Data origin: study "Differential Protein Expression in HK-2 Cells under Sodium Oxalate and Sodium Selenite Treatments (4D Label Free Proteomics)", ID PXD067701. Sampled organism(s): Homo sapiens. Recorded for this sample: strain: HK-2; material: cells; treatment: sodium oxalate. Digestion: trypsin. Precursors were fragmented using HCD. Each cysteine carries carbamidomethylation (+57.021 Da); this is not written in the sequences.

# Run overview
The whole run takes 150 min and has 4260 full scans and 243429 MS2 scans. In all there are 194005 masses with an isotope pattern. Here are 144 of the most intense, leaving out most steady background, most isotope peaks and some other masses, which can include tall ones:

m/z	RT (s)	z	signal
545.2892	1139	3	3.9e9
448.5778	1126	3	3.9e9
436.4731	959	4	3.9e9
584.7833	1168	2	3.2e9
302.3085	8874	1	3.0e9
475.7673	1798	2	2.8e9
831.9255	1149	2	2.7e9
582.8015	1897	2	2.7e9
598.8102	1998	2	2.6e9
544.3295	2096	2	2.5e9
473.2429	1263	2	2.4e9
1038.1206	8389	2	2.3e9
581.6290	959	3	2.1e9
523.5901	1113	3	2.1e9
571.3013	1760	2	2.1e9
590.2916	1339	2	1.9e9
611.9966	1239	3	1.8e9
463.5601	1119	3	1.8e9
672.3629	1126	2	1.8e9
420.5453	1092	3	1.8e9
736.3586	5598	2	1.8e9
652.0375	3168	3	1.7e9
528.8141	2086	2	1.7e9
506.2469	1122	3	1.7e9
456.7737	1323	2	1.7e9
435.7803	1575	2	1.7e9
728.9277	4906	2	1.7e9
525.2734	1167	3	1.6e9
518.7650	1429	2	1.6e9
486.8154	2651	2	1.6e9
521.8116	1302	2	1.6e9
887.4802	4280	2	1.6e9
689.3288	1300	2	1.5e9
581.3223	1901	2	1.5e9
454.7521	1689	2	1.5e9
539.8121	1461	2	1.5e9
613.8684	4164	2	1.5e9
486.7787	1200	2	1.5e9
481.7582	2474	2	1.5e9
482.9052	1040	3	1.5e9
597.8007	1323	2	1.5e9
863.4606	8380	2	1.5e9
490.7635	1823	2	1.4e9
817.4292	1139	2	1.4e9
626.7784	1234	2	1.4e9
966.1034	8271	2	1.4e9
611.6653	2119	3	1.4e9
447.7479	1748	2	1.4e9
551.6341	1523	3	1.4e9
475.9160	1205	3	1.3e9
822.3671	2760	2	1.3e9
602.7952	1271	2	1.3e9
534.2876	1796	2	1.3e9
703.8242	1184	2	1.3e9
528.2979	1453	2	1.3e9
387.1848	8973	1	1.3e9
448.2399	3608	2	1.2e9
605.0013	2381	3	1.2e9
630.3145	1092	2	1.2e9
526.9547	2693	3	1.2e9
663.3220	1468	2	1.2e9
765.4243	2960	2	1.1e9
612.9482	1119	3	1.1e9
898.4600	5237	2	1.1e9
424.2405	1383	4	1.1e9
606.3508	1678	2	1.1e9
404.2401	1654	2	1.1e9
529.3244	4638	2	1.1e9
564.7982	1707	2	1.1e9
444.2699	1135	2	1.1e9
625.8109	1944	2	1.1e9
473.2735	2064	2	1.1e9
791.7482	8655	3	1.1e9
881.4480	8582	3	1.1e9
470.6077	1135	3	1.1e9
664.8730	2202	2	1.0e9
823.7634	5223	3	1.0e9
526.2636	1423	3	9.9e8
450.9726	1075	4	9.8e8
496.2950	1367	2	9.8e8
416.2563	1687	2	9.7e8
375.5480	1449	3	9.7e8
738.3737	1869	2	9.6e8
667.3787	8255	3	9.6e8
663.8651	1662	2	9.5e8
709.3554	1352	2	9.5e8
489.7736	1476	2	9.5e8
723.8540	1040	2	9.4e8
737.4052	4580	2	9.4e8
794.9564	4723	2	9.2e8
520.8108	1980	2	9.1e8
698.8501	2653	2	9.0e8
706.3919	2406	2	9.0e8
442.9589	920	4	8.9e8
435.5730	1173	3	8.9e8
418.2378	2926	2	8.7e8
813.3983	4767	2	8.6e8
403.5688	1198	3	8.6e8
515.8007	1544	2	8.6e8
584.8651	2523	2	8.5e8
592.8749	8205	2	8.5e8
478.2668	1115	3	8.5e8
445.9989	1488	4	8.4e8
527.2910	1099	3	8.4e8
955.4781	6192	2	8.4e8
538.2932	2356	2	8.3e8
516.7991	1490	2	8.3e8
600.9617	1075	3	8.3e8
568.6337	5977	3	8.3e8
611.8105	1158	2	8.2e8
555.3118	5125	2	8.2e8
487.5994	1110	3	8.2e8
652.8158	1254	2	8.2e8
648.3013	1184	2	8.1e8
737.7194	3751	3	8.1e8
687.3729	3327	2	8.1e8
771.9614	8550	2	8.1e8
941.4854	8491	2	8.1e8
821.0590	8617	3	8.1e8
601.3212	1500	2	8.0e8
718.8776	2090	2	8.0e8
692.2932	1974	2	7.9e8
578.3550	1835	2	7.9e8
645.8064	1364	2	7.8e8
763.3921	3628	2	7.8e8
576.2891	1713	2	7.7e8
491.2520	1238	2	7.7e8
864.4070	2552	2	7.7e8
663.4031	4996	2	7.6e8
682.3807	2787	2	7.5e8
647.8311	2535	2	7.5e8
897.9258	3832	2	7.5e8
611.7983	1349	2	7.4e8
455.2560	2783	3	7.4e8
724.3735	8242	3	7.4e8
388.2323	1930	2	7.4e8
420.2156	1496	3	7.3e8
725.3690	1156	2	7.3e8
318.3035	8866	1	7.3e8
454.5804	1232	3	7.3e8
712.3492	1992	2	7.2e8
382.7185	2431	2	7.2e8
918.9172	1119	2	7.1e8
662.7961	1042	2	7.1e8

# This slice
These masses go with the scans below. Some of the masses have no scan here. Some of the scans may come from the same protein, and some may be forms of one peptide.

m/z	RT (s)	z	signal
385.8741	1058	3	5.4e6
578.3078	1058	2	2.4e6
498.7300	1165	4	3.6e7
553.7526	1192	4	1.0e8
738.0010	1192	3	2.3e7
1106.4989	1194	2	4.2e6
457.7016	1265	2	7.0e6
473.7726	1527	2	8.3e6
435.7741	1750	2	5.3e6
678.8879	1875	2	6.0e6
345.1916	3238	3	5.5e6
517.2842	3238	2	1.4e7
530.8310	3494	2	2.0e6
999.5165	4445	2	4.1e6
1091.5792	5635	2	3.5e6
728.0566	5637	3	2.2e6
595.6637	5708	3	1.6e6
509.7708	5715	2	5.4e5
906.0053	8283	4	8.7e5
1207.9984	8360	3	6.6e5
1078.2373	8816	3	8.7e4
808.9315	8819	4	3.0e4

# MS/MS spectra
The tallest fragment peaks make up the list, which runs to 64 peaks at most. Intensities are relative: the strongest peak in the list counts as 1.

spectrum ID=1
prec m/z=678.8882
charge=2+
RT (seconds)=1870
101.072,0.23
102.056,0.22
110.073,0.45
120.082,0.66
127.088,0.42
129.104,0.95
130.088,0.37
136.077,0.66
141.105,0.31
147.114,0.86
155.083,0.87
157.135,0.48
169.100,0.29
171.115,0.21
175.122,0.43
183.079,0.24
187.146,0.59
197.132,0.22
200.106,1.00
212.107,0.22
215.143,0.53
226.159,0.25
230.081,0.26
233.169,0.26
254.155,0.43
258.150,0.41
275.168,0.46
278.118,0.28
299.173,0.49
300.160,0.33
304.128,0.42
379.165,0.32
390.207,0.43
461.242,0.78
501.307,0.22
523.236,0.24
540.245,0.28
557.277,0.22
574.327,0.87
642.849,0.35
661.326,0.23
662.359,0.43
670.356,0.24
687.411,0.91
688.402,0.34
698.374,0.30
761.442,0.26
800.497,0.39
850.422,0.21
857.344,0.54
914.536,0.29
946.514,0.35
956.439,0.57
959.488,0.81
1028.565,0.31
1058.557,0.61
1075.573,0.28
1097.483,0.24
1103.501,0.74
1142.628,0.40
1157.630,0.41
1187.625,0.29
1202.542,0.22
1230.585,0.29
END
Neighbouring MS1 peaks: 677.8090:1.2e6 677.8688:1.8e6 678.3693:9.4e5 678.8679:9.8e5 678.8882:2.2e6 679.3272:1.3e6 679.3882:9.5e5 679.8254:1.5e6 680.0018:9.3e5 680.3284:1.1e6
Assignments:
* 129.104 = y1-18
* 687.411 = y6
* 574.327 = y5
* 147.114 = y1
* 461.242 = y4
* 187.146 = a2
* 215.143 = b2
* 275.168 = y2
* 390.207 = y3
* 258.150 = y2-17
* 1142.628 = y10
* 800.497 = y7
* 130.088 = y1-17
* 300.160 = int. LAD
* 1028.565 = y9
* 914.536 = y8
* 540.245 = b5-17
* 670.356 = b6
* 101.072 = imm. Q
* 197.132 = b2-18
* 557.277 = b5
Match: LTNNNLLLADQK
Match probability: 0.99
Other candidates: none in contention
From: Unconventional myosin-Ib (MYO1B, O43795)

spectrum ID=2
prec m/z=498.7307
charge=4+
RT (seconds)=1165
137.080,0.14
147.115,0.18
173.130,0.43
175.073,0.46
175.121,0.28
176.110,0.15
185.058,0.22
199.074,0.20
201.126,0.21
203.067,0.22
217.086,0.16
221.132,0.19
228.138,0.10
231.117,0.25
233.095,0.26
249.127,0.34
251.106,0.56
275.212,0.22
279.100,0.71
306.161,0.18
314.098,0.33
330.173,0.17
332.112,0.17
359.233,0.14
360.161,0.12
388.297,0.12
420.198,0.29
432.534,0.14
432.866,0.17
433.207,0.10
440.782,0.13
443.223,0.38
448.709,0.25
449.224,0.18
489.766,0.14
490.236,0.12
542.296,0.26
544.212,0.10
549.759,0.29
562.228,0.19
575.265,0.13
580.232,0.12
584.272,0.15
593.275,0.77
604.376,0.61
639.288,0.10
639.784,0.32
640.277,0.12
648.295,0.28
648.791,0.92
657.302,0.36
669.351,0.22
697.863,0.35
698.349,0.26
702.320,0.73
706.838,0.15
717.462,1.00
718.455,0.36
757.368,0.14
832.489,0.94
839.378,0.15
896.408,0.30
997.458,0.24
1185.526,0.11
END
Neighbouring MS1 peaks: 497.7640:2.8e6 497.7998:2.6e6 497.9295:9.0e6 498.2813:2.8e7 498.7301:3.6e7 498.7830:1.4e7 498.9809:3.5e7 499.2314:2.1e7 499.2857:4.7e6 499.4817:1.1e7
Assignments:
* 648.791 = y11-17^2
* 593.275 = y10^2
* 702.320 = y5
* 175.073 = a2
* 173.130 = int. TV-28
* 443.223 = y3
* 657.302 = y11^2
* 249.127 = int. FT
* 314.098 = b3-18
* 896.408 = y7
* 420.198 = y6^2
* 549.759 = y9^2
* 648.295 = y11-18^2
* 175.121 = y1
* 542.296 = y4
* 231.117 = int. FT-18
* 448.709 = y7^2
* 997.458 = y8
* 203.067 = b2
* 185.058 = b2-18
* 201.126 = int. TV
* 199.074 = int. SE-18
* 221.132 = int. FT-28
* 562.228 = b5-18
* 306.161 = y2
* 332.112 = b3
* 217.086 = int. SE
* 706.838 = y12^2
* 584.272 = y10-18^2
* 839.378 = y6
* 757.368 = y13^2
* 490.236 = y8-18^2
* 580.232 = b5
* 1185.526 = y10
* 228.138 = int. VQ
Match: DSEFTVQSTTGHCVHMR
Match probability: 0.99
Other candidates: none in contention
From: Heterogeneous nuclear ribonucleoprotein F (HNRNPF, P52597)

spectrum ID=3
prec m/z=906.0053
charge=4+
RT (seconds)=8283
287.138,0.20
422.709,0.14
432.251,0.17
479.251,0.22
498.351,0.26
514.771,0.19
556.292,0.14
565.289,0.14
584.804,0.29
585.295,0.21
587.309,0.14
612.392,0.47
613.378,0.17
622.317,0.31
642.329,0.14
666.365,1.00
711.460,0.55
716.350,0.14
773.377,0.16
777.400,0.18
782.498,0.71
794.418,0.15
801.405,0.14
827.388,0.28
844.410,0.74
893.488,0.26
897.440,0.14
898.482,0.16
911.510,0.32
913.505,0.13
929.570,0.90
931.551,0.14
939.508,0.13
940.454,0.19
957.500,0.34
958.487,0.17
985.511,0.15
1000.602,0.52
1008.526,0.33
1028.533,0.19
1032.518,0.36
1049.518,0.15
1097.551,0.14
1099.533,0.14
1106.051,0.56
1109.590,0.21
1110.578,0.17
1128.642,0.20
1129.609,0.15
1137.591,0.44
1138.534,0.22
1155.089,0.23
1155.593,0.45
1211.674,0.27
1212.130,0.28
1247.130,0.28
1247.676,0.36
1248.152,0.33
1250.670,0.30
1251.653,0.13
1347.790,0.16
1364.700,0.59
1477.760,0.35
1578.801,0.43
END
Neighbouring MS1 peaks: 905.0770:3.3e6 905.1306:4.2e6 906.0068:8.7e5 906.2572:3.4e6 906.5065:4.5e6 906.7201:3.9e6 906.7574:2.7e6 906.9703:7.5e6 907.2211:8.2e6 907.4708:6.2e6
Assignments:
* 929.570 = y8
* 782.498 = y7
* 711.460 = y6
* 1000.602 = y9
* 612.392 = y5
* 1155.593 = b22^2+i
* 1247.676 = y24-18^2
* 1247.130 = b24^2
* 498.351 = y4
* 1155.089 = b22^2
* 1109.590 = b10
* 1128.642 = y10
* 1110.578 = b21-18^2
* 801.405 = b15-17^2
* 716.350 = b13-17^2
Match: VIGTLEEVHMPQNGINHPGITALAQAFAVNPLLR
Match probability: 0.60
Other candidates: none in contention
From: Ran GTPase-activating protein 1 (RANGAP1, P46060), if the peptide is right

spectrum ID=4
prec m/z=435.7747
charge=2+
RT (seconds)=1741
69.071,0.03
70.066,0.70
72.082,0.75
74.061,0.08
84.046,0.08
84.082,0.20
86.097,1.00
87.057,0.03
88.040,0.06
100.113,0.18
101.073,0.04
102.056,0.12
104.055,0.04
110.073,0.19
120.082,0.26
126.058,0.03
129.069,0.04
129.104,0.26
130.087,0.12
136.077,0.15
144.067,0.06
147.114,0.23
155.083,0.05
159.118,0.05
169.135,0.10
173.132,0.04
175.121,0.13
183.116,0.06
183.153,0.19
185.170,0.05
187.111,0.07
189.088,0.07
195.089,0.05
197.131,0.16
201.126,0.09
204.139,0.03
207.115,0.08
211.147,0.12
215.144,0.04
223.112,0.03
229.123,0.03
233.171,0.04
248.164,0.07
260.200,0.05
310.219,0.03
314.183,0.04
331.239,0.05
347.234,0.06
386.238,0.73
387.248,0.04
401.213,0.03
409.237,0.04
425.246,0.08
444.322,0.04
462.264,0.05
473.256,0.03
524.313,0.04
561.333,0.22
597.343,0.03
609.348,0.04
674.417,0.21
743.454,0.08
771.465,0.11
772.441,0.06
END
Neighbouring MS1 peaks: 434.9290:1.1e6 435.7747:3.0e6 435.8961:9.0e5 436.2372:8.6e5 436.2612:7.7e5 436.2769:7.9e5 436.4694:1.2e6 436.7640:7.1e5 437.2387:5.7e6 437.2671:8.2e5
Assignments:
* 86.097 = imm. L/I
* 72.082 = imm. V
* 386.238 = y7^2
* 70.066 = imm. P
* 129.104 = y1-18
* 147.114 = y1
* 561.333 = y5
* 674.417 = y6
* 84.082 = imm. K-17
* 183.153 = int. PL-28
* 197.131 = b2
* 130.087 = y1-17
* 211.147 = int. PL
* 771.465 = y7
* 169.135 = a2
* 201.126 = int. VT
* 425.246 = int. PLVD
* 74.061 = imm. T
* 248.164 = y2
* 88.040 = imm. D
* 347.234 = y3
* 183.116 = int. VT-18
* 462.264 = y4
* 173.132 = int. VT-28
* 524.313 = b5
* 310.219 = b3
Match: VPLVDVTK
Match probability: 0.99
Other candidates: none in contention
From: Unconventional myosin-Ib (MYO1B, O43795)

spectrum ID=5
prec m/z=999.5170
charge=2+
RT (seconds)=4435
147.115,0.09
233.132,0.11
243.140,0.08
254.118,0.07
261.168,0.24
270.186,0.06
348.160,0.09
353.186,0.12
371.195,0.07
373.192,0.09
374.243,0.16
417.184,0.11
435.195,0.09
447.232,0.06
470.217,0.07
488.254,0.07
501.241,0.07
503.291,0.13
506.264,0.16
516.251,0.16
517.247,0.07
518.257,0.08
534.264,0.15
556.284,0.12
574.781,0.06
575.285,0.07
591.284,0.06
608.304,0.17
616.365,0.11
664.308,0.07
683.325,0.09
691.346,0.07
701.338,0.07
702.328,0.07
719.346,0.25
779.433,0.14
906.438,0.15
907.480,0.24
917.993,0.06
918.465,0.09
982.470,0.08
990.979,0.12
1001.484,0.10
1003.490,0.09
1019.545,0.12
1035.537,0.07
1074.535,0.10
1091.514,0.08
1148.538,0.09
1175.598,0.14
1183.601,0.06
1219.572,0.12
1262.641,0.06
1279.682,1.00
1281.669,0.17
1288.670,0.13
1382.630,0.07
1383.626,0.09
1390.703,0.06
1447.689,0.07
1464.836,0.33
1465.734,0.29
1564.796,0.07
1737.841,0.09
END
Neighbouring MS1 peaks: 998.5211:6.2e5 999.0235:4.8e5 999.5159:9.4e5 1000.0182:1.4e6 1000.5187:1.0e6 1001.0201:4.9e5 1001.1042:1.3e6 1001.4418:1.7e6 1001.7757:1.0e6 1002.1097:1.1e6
Assignments:
* 1279.682 = y11
* 719.346 = b7
* 907.480 = y8
* 506.264 = a5
* 374.243 = y3
* 516.251 = b5-18
* 534.264 = b5
* 779.433 = y6
* 503.291 = y4
* 1219.572 = b12
* 990.979 = precursor-17^2
* 417.184 = b4-18
* 233.132 = a2
* 616.365 = y5
* 147.115 = y1
* 348.160 = b3
* 1383.626 = b13+i
* 1148.538 = b11
* 1737.841 = b16
* 373.192 = int. QPF
* 435.195 = b4
* 1091.514 = b10
* 664.308 = int. PFQGAY
* 1035.537 = y9
* 701.338 = b7-18
* 371.195 = int. PSSV
* 691.346 = a7
* 1382.630 = b13
* 1390.703 = y12-17
* 591.284 = b6
* 917.993 = y17^2
* 1262.641 = y11-17
Match: YPSSVGQPFQGAYLEINK
Match probability: 0.98
Other candidates: none in contention
From: Unconventional myosin-Ib (MYO1B, O43795)

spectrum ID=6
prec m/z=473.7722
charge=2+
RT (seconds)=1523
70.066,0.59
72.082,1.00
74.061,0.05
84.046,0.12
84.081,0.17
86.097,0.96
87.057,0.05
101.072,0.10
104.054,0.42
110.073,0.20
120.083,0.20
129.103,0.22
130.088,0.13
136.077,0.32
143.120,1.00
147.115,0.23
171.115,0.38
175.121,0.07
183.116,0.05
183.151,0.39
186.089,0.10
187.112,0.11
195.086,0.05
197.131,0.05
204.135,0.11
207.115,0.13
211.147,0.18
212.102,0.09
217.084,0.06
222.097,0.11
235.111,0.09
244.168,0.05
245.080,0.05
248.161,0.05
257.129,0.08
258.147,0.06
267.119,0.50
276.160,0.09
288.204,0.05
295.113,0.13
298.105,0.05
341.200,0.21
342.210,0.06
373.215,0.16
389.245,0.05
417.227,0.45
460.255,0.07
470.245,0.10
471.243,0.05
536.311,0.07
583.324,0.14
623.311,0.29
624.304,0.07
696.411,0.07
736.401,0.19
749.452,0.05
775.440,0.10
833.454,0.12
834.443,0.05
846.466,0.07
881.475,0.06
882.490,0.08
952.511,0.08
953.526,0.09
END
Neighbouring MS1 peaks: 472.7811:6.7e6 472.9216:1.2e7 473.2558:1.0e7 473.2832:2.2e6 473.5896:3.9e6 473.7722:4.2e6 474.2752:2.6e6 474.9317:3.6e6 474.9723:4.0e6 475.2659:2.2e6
Assignments:
* 86.097 = imm. L/I
* 70.066 = imm. P
* 417.227 = y7^2
* 183.151 = a2
* 136.077 = imm. Y
* 623.311 = y5
* 147.115 = y1
* 129.103 = y1-18
* 736.401 = y6
* 211.147 = b2
* 84.081 = imm. K-17
* 373.215 = y3
* 130.088 = y1-17
* 833.454 = y7
* 84.046 = imm. E-18
* 276.160 = y2
* 258.147 = y2-18
Match: LPIYSPEK
Match probability: 0.99
Other candidates: none in contention
From: Unconventional myosin-Ib (MYO1B, O43795)

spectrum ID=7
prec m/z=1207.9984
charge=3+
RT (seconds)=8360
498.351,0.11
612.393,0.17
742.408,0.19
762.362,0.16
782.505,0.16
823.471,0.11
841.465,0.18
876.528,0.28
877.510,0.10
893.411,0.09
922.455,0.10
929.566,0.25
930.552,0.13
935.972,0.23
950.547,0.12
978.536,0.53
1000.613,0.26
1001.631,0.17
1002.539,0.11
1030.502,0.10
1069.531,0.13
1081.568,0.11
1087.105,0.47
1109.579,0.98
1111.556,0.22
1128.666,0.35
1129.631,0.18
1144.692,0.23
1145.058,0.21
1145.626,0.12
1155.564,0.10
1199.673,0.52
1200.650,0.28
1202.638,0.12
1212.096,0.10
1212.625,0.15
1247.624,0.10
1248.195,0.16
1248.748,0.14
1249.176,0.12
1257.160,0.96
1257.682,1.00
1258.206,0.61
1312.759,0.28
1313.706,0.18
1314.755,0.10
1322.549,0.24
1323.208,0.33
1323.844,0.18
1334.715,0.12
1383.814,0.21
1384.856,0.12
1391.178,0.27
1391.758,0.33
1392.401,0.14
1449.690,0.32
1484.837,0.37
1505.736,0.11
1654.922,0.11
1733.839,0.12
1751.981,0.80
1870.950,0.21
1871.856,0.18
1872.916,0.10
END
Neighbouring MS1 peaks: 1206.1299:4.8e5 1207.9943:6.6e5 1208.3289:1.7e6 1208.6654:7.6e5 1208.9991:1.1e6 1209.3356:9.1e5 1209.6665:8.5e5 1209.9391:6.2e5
Assignments:
* 1109.579 = b10
* 1257.160 = y24^2
* 978.536 = b9
* 1199.673 = y11
* 1087.105 = y21^2
* 1484.837 = y14
* 1128.666 = y10
* 1449.690 = b13
* 876.528 = y17^2
* 1312.759 = y12
* 1000.613 = y9
* 929.566 = y8
* 935.972 = b17^2
* 1111.556 = b21-17^2
* 1383.814 = y13
* 742.408 = b7
* 1313.706 = y25-18^2
* 841.465 = b8
* 612.393 = y5
* 1248.195 = y24-18^2
* 1069.531 = b20^2
* 1733.839 = b16
* 1081.568 = a10
* 823.471 = b8-18
* 1247.624 = b24^2
* 1155.564 = b22^2
Match: VIGTLEEVHMPQN[Deamidated]GINHPGITALAQAFAVNPLLR
Match probability: 0.75
Other candidates: VIGTLEEVHMPQNGIN[Deamidated]HPGITALAQAFAVNPLLR 0.10
These differ only in where the modification sits.
From: Ran GTPase-activating protein 1 (RANGAP1, P46060)

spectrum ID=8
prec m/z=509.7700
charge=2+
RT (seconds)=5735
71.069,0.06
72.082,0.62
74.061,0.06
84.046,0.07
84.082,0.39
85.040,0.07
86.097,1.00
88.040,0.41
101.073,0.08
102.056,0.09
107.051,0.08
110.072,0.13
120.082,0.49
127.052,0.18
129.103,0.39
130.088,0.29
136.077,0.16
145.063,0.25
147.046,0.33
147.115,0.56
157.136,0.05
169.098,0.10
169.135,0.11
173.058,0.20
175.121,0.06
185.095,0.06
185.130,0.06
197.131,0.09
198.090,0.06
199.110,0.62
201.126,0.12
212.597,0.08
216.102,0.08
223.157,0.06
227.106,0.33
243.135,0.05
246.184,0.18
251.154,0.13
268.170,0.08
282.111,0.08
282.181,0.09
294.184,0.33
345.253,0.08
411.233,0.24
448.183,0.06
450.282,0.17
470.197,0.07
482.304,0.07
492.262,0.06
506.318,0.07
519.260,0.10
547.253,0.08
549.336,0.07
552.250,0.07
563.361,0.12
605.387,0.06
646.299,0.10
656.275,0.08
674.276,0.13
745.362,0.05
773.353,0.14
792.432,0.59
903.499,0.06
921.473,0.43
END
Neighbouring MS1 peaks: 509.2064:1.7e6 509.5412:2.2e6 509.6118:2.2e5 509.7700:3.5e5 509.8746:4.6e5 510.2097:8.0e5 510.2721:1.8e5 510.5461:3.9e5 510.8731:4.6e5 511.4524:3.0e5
Assignments:
* 72.082 = imm. V
* 199.110 = a2
* 792.432 = y8
* 147.115 = y1
* 120.082 = imm. F
* 921.473 = y9
* 129.103 = y1-18
* 84.082 = imm. K-17
* 227.106 = b2
* 130.088 = y1-17
* 246.184 = y2
* 773.353 = b8
* 674.276 = b7
* 102.056 = imm. E
* 656.275 = b7-18
* 345.253 = y3
* 549.336 = y5
* 84.046 = imm. E-18
* 470.197 = b5
* 745.362 = a8
Match: PEGGEGFVVK
Match probability: 0.99
Other candidates: none in contention
From: Heterogeneous nuclear ribonucleoprotein F (HNRNPF, P52597)

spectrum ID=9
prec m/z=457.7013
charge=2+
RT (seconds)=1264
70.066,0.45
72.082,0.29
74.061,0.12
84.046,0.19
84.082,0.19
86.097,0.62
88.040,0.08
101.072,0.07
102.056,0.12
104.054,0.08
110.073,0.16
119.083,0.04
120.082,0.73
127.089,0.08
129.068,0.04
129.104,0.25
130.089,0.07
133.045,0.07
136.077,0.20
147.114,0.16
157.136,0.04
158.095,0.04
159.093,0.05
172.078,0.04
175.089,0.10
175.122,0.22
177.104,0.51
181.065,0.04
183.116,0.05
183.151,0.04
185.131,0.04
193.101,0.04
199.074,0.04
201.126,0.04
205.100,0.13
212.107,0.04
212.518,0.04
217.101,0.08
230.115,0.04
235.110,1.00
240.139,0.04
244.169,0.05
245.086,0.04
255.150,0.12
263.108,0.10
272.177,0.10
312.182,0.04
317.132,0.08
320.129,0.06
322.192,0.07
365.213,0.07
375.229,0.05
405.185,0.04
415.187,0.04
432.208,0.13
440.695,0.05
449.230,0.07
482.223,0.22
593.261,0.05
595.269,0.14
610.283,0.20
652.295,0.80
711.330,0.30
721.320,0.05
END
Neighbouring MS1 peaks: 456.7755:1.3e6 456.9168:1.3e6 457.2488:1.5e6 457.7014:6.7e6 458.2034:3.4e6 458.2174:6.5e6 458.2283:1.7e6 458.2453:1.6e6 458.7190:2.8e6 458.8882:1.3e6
Assignments:
* 235.110 = a2
* 652.295 = y5
* 120.082 = imm. F
* 177.104 = int. FG-28
* 70.066 = imm. P
* 175.122 = y1
* 136.077 = imm. Y
* 595.269 = y4
* 205.100 = int. FG
* 432.208 = y3
* 255.150 = y2-17
* 272.177 = y2
* 263.108 = b2
* 88.040 = a1
* 133.045 = imm. C(cam)
* 320.129 = b3
* 415.187 = y3-17
* 158.095 = y1-17
Match: DFGYCPR
Match probability: 0.98
Other candidates: none in contention
From: Casein kinase II subunit beta (CSNK2B, P67870) (or a close relative)

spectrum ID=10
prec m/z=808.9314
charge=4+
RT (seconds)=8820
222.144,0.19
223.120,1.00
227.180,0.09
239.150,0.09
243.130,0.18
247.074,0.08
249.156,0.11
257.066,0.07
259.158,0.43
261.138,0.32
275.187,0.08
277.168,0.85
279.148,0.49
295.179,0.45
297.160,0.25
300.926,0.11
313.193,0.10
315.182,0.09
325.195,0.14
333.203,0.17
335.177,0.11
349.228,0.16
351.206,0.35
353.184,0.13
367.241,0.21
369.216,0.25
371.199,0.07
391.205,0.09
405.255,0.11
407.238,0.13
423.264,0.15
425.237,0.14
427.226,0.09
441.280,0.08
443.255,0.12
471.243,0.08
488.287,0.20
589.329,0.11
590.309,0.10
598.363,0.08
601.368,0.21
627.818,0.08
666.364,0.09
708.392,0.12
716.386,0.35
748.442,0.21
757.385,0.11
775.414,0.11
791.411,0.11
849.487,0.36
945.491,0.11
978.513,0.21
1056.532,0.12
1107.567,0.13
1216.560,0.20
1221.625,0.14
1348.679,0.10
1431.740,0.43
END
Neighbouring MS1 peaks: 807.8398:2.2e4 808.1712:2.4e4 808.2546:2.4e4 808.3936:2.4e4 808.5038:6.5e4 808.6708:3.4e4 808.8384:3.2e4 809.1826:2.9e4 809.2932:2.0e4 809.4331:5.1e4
Assignments:
* 1431.740 = y12
* 849.487 = y7
* 716.386 = y12^2
* 978.513 = y8
* 601.368 = y5
* 748.442 = y6
* 488.287 = y4
* 1221.625 = y10
* 425.237 = y7^2
* 1107.567 = y9
Match: TSLLDNMIGVGDMVLLEPLNEETFINNLK
Match probability: 0.90
Other candidates: none in contention
From: Unconventional myosin-Ib (MYO1B, O43795)

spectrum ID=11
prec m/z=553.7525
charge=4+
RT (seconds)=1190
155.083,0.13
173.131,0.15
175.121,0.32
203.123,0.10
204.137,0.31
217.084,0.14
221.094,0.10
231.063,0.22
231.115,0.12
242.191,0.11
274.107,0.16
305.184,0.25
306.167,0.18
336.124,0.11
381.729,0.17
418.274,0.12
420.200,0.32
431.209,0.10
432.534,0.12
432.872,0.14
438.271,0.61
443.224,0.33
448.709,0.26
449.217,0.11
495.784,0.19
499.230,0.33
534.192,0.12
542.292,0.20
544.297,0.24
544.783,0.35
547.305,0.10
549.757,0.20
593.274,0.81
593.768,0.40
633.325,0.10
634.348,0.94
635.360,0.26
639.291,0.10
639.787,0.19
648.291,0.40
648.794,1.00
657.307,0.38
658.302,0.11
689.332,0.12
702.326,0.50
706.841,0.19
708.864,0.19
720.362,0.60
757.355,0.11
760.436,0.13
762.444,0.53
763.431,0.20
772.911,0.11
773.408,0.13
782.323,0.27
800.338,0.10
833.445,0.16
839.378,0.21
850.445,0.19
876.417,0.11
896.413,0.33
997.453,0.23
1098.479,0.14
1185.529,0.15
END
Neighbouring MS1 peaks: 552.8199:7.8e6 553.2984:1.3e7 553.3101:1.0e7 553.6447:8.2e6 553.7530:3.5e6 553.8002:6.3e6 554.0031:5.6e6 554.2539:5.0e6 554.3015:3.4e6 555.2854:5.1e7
Relative to scan 2, the neutral mass is about 220.09 Da heavier. Recurring here: that scan's y7^2, y8, y9^2, y10, y10^2, y11^2, y12^2 and y13^2.
Assignments:
* 648.794 = y11-17^2
* 593.274 = y10^2
* 702.326 = y5
* 648.291 = y11-18^2
* 657.307 = y11^2
* 499.230 = y8^2
* 896.413 = y7
* 443.224 = y3
* 175.121 = y1
* 420.200 = y6^2
* 782.323 = b7-18
* 448.709 = y7^2
* 997.453 = y8
* 839.378 = y6
* 549.757 = y9^2
* 542.292 = y4
* 706.841 = y12^2
* 306.167 = y2
* 1185.529 = y10
* 1098.479 = y9
* 217.084 = int. SE
* 534.192 = b5-18
* 757.355 = y13^2
* 336.124 = b3
* 221.094 = b2
Match: YGDSEFTVQSTTGHCVHMR
Match probability: 0.99
Other candidates: none in contention
From: Heterogeneous nuclear ribonucleoprotein F (HNRNPF, P52597)

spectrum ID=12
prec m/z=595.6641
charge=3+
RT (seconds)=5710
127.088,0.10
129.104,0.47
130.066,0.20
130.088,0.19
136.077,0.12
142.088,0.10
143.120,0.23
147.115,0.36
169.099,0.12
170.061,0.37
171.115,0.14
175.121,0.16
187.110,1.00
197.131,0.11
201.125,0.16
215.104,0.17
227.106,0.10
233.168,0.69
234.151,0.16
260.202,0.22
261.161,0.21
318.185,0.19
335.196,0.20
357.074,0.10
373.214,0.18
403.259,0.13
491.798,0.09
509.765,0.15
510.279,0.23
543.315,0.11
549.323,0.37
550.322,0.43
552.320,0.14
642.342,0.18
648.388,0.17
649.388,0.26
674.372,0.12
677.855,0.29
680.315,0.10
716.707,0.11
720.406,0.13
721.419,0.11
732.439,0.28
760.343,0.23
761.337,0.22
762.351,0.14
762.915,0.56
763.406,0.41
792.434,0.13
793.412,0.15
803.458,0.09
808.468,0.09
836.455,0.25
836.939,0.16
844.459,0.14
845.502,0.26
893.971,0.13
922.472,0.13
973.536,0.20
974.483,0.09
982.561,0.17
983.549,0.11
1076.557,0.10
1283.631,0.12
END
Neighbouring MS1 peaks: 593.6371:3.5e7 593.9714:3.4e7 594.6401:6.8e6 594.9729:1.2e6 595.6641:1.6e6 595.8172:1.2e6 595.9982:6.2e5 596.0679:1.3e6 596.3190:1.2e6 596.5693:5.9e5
Assignments:
* 233.168 = a2
* 762.915 = y15^2
* 129.104 = y1-18
* 147.115 = y1
* 677.855 = y13^2
* 732.439 = y7
* 845.502 = y8
* 836.455 = y16^2
* 261.161 = b2
* 335.196 = y3
* 130.088 = y1-17
* 318.185 = b3
* 642.342 = y12^2
* 982.561 = y9
* 234.151 = y2
* 491.798 = y9^2
Match: IFGIADDAHIGNLLTSK
Match probability: 0.99
Other candidates: none in contention
From: Protein C-mannosyl-transferase DPY19L1 (DPY19L1, Q2PZI1)

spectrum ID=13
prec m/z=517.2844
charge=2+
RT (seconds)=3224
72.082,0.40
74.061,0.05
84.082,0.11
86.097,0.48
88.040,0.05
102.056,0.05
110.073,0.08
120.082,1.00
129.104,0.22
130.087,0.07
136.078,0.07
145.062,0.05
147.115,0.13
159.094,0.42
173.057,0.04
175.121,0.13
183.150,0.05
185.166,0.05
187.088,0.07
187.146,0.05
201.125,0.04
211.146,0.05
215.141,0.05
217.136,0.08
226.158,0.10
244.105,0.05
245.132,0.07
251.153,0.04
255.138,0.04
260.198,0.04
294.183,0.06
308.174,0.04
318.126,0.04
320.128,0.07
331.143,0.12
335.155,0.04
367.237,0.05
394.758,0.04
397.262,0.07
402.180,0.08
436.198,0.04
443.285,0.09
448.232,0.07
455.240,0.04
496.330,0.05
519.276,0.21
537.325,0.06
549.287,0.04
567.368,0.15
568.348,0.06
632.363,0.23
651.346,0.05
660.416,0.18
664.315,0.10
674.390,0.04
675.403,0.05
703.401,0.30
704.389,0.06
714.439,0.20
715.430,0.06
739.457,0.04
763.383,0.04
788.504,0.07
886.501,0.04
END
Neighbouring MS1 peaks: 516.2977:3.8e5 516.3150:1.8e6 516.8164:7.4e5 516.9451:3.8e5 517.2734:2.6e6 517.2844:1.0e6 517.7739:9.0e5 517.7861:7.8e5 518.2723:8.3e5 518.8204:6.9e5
Assignments:
* 120.082 = imm. F
* 86.097 = imm. L/I
* 72.082 = imm. V
* 129.104 = y1-18
* 714.439 = y6
* 567.368 = y5
* 147.115 = y1
* 84.082 = imm. K-17
* 110.073 = imm. H
* 397.262 = y3
* 320.128 = b3
* 130.087 = y1-17
* 496.330 = y4
* 88.040 = a1
* 145.062 = a2
* 308.174 = int. AVH
* 251.153 = int. HL
* 260.198 = y2
* 173.057 = b2
Match: DGFFAVHLK
Match probability: 0.95
Other candidates: none in contention
From: Unconventional myosin-Ib (MYO1B, O43795)

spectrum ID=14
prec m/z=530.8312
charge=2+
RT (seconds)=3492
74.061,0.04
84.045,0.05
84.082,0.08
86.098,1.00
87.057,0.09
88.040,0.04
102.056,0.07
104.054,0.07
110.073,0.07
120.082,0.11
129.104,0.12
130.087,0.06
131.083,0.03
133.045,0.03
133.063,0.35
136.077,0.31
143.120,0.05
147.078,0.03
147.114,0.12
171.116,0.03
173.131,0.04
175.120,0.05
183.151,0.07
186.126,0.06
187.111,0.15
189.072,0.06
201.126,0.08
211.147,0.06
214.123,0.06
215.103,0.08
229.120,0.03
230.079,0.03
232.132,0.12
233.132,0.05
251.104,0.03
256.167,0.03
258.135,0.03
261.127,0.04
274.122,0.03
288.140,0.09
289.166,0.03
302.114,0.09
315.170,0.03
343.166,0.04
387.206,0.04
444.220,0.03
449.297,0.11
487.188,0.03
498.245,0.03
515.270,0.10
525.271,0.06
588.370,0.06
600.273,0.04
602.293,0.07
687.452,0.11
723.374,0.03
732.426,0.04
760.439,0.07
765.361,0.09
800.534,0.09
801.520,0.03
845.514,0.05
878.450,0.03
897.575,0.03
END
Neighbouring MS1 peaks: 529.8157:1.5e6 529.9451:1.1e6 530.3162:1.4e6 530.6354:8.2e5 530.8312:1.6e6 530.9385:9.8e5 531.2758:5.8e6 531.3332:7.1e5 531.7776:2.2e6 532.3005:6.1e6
Assignments:
* 86.098 = imm. L/I
* 136.077 = imm. Y
* 129.104 = y1-18
* 147.114 = y1
* 449.297 = y8^2
* 687.452 = y6
* 87.057 = imm. N
* 800.534 = y7
* 84.082 = imm. K-17
* 588.370 = y5
* 130.087 = y1-17
* 233.132 = a2
* 261.127 = b2
* 74.061 = imm. T
* 897.575 = y8
Match: YPLVINTLK
Match probability: 0.75
Other candidates: none in contention
From: Protein C-mannosyl-transferase DPY19L1 (DPY19L1, Q2PZI1), if the peptide is right

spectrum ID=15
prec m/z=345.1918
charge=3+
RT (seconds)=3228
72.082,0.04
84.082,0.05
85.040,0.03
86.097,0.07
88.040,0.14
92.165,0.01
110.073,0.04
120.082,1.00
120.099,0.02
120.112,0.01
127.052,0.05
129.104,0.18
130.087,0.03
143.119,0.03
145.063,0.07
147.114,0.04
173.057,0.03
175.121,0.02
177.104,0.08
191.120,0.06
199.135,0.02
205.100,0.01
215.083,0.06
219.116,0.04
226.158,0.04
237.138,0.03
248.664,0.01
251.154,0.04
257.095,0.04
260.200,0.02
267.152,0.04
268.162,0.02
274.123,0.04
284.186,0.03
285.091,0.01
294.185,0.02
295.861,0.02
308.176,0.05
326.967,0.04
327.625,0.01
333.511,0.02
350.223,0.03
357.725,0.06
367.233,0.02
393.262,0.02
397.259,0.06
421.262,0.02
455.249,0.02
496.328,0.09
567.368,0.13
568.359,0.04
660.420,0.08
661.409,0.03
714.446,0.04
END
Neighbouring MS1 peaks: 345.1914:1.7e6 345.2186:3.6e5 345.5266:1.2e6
Same neutral mass as scan 13, at another charge and at about the same time. Recurring here: scan 13's b2, y1, y2, y3, y4, y5 and y6.
Assignments:
* 120.082 = imm. F
* 129.104 = y1-18
* 88.040 = a1
* 567.368 = y5
* 496.328 = y4
* 177.104 = int. GF-28
* 86.097 = imm. L/I
* 145.063 = a2
* 191.120 = int. FA-28
* 357.725 = y6^2
* 397.259 = y3
* 84.082 = imm. K-17
* 308.176 = int. AVH
* 714.446 = y6
* 72.082 = imm. V
* 147.114 = y1
* 110.073 = imm. H
* 219.116 = int. FA
* 251.154 = int. HL
* 173.057 = b2
* 284.186 = y5^2
* 237.138 = int. VH
* 350.223 = int. VHL
* 130.087 = y1-17
* 421.262 = int. AVHL
* 260.200 = y2
* 199.135 = y3^2
* 205.100 = int. GF
* 248.664 = y4^2
Match: DGFFAVHLK
Match probability: 0.99
Other candidates: none in contention
From: Unconventional myosin-Ib (MYO1B, O43795)

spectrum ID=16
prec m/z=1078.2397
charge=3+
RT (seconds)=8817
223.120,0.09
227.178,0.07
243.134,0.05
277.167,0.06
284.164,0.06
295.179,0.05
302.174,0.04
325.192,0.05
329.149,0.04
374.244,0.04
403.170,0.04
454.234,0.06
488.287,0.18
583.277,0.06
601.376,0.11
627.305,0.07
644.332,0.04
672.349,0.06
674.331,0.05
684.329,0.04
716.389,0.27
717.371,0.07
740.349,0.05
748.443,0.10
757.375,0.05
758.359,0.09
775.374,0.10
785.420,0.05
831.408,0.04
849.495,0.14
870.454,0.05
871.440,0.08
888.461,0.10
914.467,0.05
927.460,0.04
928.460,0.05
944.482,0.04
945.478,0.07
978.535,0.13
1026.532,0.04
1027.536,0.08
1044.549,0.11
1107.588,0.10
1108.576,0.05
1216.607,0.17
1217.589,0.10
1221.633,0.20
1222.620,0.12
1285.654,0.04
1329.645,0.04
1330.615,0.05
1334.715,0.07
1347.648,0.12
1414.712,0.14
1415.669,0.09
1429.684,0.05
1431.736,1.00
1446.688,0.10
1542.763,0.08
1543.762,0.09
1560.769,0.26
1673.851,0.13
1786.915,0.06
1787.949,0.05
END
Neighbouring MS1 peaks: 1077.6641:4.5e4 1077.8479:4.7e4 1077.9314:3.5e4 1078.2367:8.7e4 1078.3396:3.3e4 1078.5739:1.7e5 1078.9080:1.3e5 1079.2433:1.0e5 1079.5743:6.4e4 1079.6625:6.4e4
Same neutral mass as scan 10, in a different charge state and at about the same time. Recurring here: scan 10's y5, y6, y7, y8, y9, y10, y12 and y12^2.
Assignments:
* 1431.736 = y12
* 716.389 = y12^2
* 1221.633 = y10
* 488.287 = y4
* 1216.607 = b12
* 849.495 = y7
* 1414.712 = y12-17
* 978.535 = y8
* 1347.648 = b13
* 1044.549 = b10
* 601.376 = y5
* 1107.588 = y9
* 775.374 = b7
* 748.443 = y6
* 888.461 = b8
* 1446.688 = b14
* 758.359 = b7-17
* 1543.762 = y13-17
* 1542.763 = b15-17
* 1027.536 = b10-17
* 871.440 = b8-17
* 945.478 = b9
* 1334.715 = y11
* 627.305 = b6-17
* 227.178 = int. LL
* 284.164 = b3-18
* 583.277 = int. PLNEE
* 454.234 = int. EPLN
* 757.375 = b7-18
* 870.454 = b8-18
* 325.192 = int. PLN
* 928.460 = b9-17
* 1429.684 = b14-17
* 1330.615 = b13-17
* 644.332 = b6
* 927.460 = b9-18
* 302.174 = b3
* 403.170 = int. VGDM
* 1026.532 = b10-18
* 684.329 = int. PLNEET
* 1329.645 = b13-18
* 374.244 = y3
* 329.149 = int. GVGD
Match: TSLLDNMIGVGDMVLLEPLNEETFINNLK
Match probability: 0.99
Other candidates: none in contention
From: Unconventional myosin-Ib (MYO1B, O43795)

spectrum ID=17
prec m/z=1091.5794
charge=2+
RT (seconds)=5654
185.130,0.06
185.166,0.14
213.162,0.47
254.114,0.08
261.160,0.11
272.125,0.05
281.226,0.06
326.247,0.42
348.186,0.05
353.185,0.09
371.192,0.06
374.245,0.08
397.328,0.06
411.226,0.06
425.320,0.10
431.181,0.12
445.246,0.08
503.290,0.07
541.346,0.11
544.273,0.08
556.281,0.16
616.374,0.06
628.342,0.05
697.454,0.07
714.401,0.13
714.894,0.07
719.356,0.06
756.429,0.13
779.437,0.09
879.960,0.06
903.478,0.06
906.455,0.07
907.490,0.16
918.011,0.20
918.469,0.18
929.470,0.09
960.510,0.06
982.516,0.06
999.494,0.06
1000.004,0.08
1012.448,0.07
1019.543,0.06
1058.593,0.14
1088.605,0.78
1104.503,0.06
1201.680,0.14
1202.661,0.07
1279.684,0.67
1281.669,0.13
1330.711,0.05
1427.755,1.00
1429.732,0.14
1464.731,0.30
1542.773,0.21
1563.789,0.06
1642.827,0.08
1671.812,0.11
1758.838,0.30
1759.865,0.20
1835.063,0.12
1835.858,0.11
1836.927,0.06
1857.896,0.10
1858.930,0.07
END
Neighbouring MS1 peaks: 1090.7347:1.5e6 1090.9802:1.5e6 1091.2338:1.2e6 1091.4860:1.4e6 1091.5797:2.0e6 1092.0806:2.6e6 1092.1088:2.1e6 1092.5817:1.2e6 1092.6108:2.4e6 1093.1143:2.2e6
Relative to scan 5, this peptide measures about 184.12 Da heavier. Shared peaks include scan 5's y3, y4, y5, y6, y8 and y11. Moved by the same mass: that scan's b7 to 903.478 (b9 here).
Assignments:
* 1279.684 = y11
* 1464.731 = y13
* 907.490 = y8
* 261.160 = y2
* 779.437 = y6
* 1000.004 = y18^2+i
* 374.245 = y3
* 445.246 = b4
* 254.114 = int. PSS-18
* 503.290 = y4
* 616.374 = y5
* 185.130 = b2
* 999.494 = y18^2
* 371.192 = int. PSSV
* 1563.789 = y14
* 903.478 = b9
* 982.516 = b10-18
* 348.186 = b3
* 272.125 = int. PSS
Match: ALYPSSVGQPFQGAYLEINK
Match probability: 0.99
Other candidates: none in contention
From: Unconventional myosin-Ib (MYO1B, O43795)

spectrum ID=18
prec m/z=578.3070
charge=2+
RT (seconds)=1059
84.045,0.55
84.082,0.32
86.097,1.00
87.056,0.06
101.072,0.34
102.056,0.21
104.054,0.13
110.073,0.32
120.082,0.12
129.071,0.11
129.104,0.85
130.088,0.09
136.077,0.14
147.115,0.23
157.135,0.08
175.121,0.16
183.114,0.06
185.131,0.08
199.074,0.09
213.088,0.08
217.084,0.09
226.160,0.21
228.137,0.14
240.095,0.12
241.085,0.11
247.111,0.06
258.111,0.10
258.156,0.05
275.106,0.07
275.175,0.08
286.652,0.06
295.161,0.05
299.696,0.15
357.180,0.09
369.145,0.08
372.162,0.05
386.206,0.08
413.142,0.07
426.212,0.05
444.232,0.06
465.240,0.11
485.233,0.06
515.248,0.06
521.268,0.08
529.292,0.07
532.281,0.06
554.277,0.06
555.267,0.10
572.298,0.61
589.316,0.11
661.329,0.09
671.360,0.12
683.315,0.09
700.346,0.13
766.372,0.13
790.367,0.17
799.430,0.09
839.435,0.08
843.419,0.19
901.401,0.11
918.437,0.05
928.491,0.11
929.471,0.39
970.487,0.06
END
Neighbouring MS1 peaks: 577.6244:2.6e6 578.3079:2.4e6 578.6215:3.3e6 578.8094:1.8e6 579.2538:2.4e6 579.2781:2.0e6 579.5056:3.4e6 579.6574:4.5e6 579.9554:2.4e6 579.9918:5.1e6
Assignments:
* 86.097 = imm. L/I
* 572.298 = y4
* 84.045 = imm. E-18
* 101.072 = imm. Q
* 110.073 = imm. H
* 102.056 = imm. E
* 175.121 = y1
* 136.077 = imm. Y
* 228.137 = b2
* 671.360 = y5
* 555.267 = y4-17
* 799.430 = y6
* 357.180 = b3
* 286.652 = y4^2
* 87.056 = imm. N
* 485.233 = b4
Match: LNEQVPHYR
Match probability: 0.95
Other candidates: none in contention
From: Casein kinase II subunit beta (CSNK2B, P67870)

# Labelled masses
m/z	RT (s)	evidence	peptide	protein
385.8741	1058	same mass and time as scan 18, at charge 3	LNEQVPHYR	CSNK2B
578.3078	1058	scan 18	LNEQVPHYR	CSNK2B
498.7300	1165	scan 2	DSEFTVQSTTGHCVHMR	HNRNPF
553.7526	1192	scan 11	YGDSEFTVQSTTGHCVHMR	HNRNPF
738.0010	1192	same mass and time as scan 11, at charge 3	YGDSEFTVQSTTGHCVHMR	HNRNPF
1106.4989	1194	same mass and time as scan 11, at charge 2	YGDSEFTVQSTTGHCVHMR	HNRNPF
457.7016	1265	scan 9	DFGYCPR	CSNK2B (or a close relative)
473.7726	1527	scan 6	LPIYSPEK	MYO1B
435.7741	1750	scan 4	VPLVDVTK	MYO1B
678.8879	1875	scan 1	LTNNNLLLADQK	MYO1B
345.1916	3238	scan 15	DGFFAVHLK	MYO1B
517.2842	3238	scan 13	DGFFAVHLK	MYO1B
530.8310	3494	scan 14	YPLVINTLK (uncertain)	DPY19L1, if the peptide is right
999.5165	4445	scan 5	YPSSVGQPFQGAYLEINK	MYO1B
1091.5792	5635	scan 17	ALYPSSVGQPFQGAYLEINK	MYO1B
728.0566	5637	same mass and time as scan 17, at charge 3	ALYPSSVGQPFQGAYLEINK	MYO1B
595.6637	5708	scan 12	IFGIADDAHIGNLLTSK	DPY19L1
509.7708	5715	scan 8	PEGGEGFVVK	HNRNPF
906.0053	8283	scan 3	VIGTLEEVHMPQNGINHPGITALAQAFAVNPLLR (uncertain)	RANGAP1, if the peptide is right
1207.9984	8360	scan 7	VIGTLEEVHMPQN[Deamidated]GINHPGITALAQAFAVNPLLR (site uncertain)	RANGAP1
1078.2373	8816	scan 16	TSLLDNMIGVGDMVLLEPLNEETFINNLK	MYO1B
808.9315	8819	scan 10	TSLLDNMIGVGDMVLLEPLNEETFINNLK	MYO1B

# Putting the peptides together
- Scans 1, 4, 5, 6, 10, 13, 15, 16 and 17: 7 peptides of Unconventional myosin-Ib (MYO1B, O43795). These scans cover residues 8-36, 61-68, 953-972, 1010-1021, 1029-1036 and 1044-1052 of its 1136 residues.
- Scans 2, 8 and 11: 3 peptides of Heterogeneous nuclear ribonucleoprotein F (HNRNPF, P52597). These scans cover residues 5-14 and 276-294 of its 415 residues.
- Scans 9 and 18: 2 peptides of Casein kinase II subunit beta (CSNK2B, P67870). These scans cover residues 39-47 and 105-111 of its 215 residues. 1 of the peptides could also come from a close relative.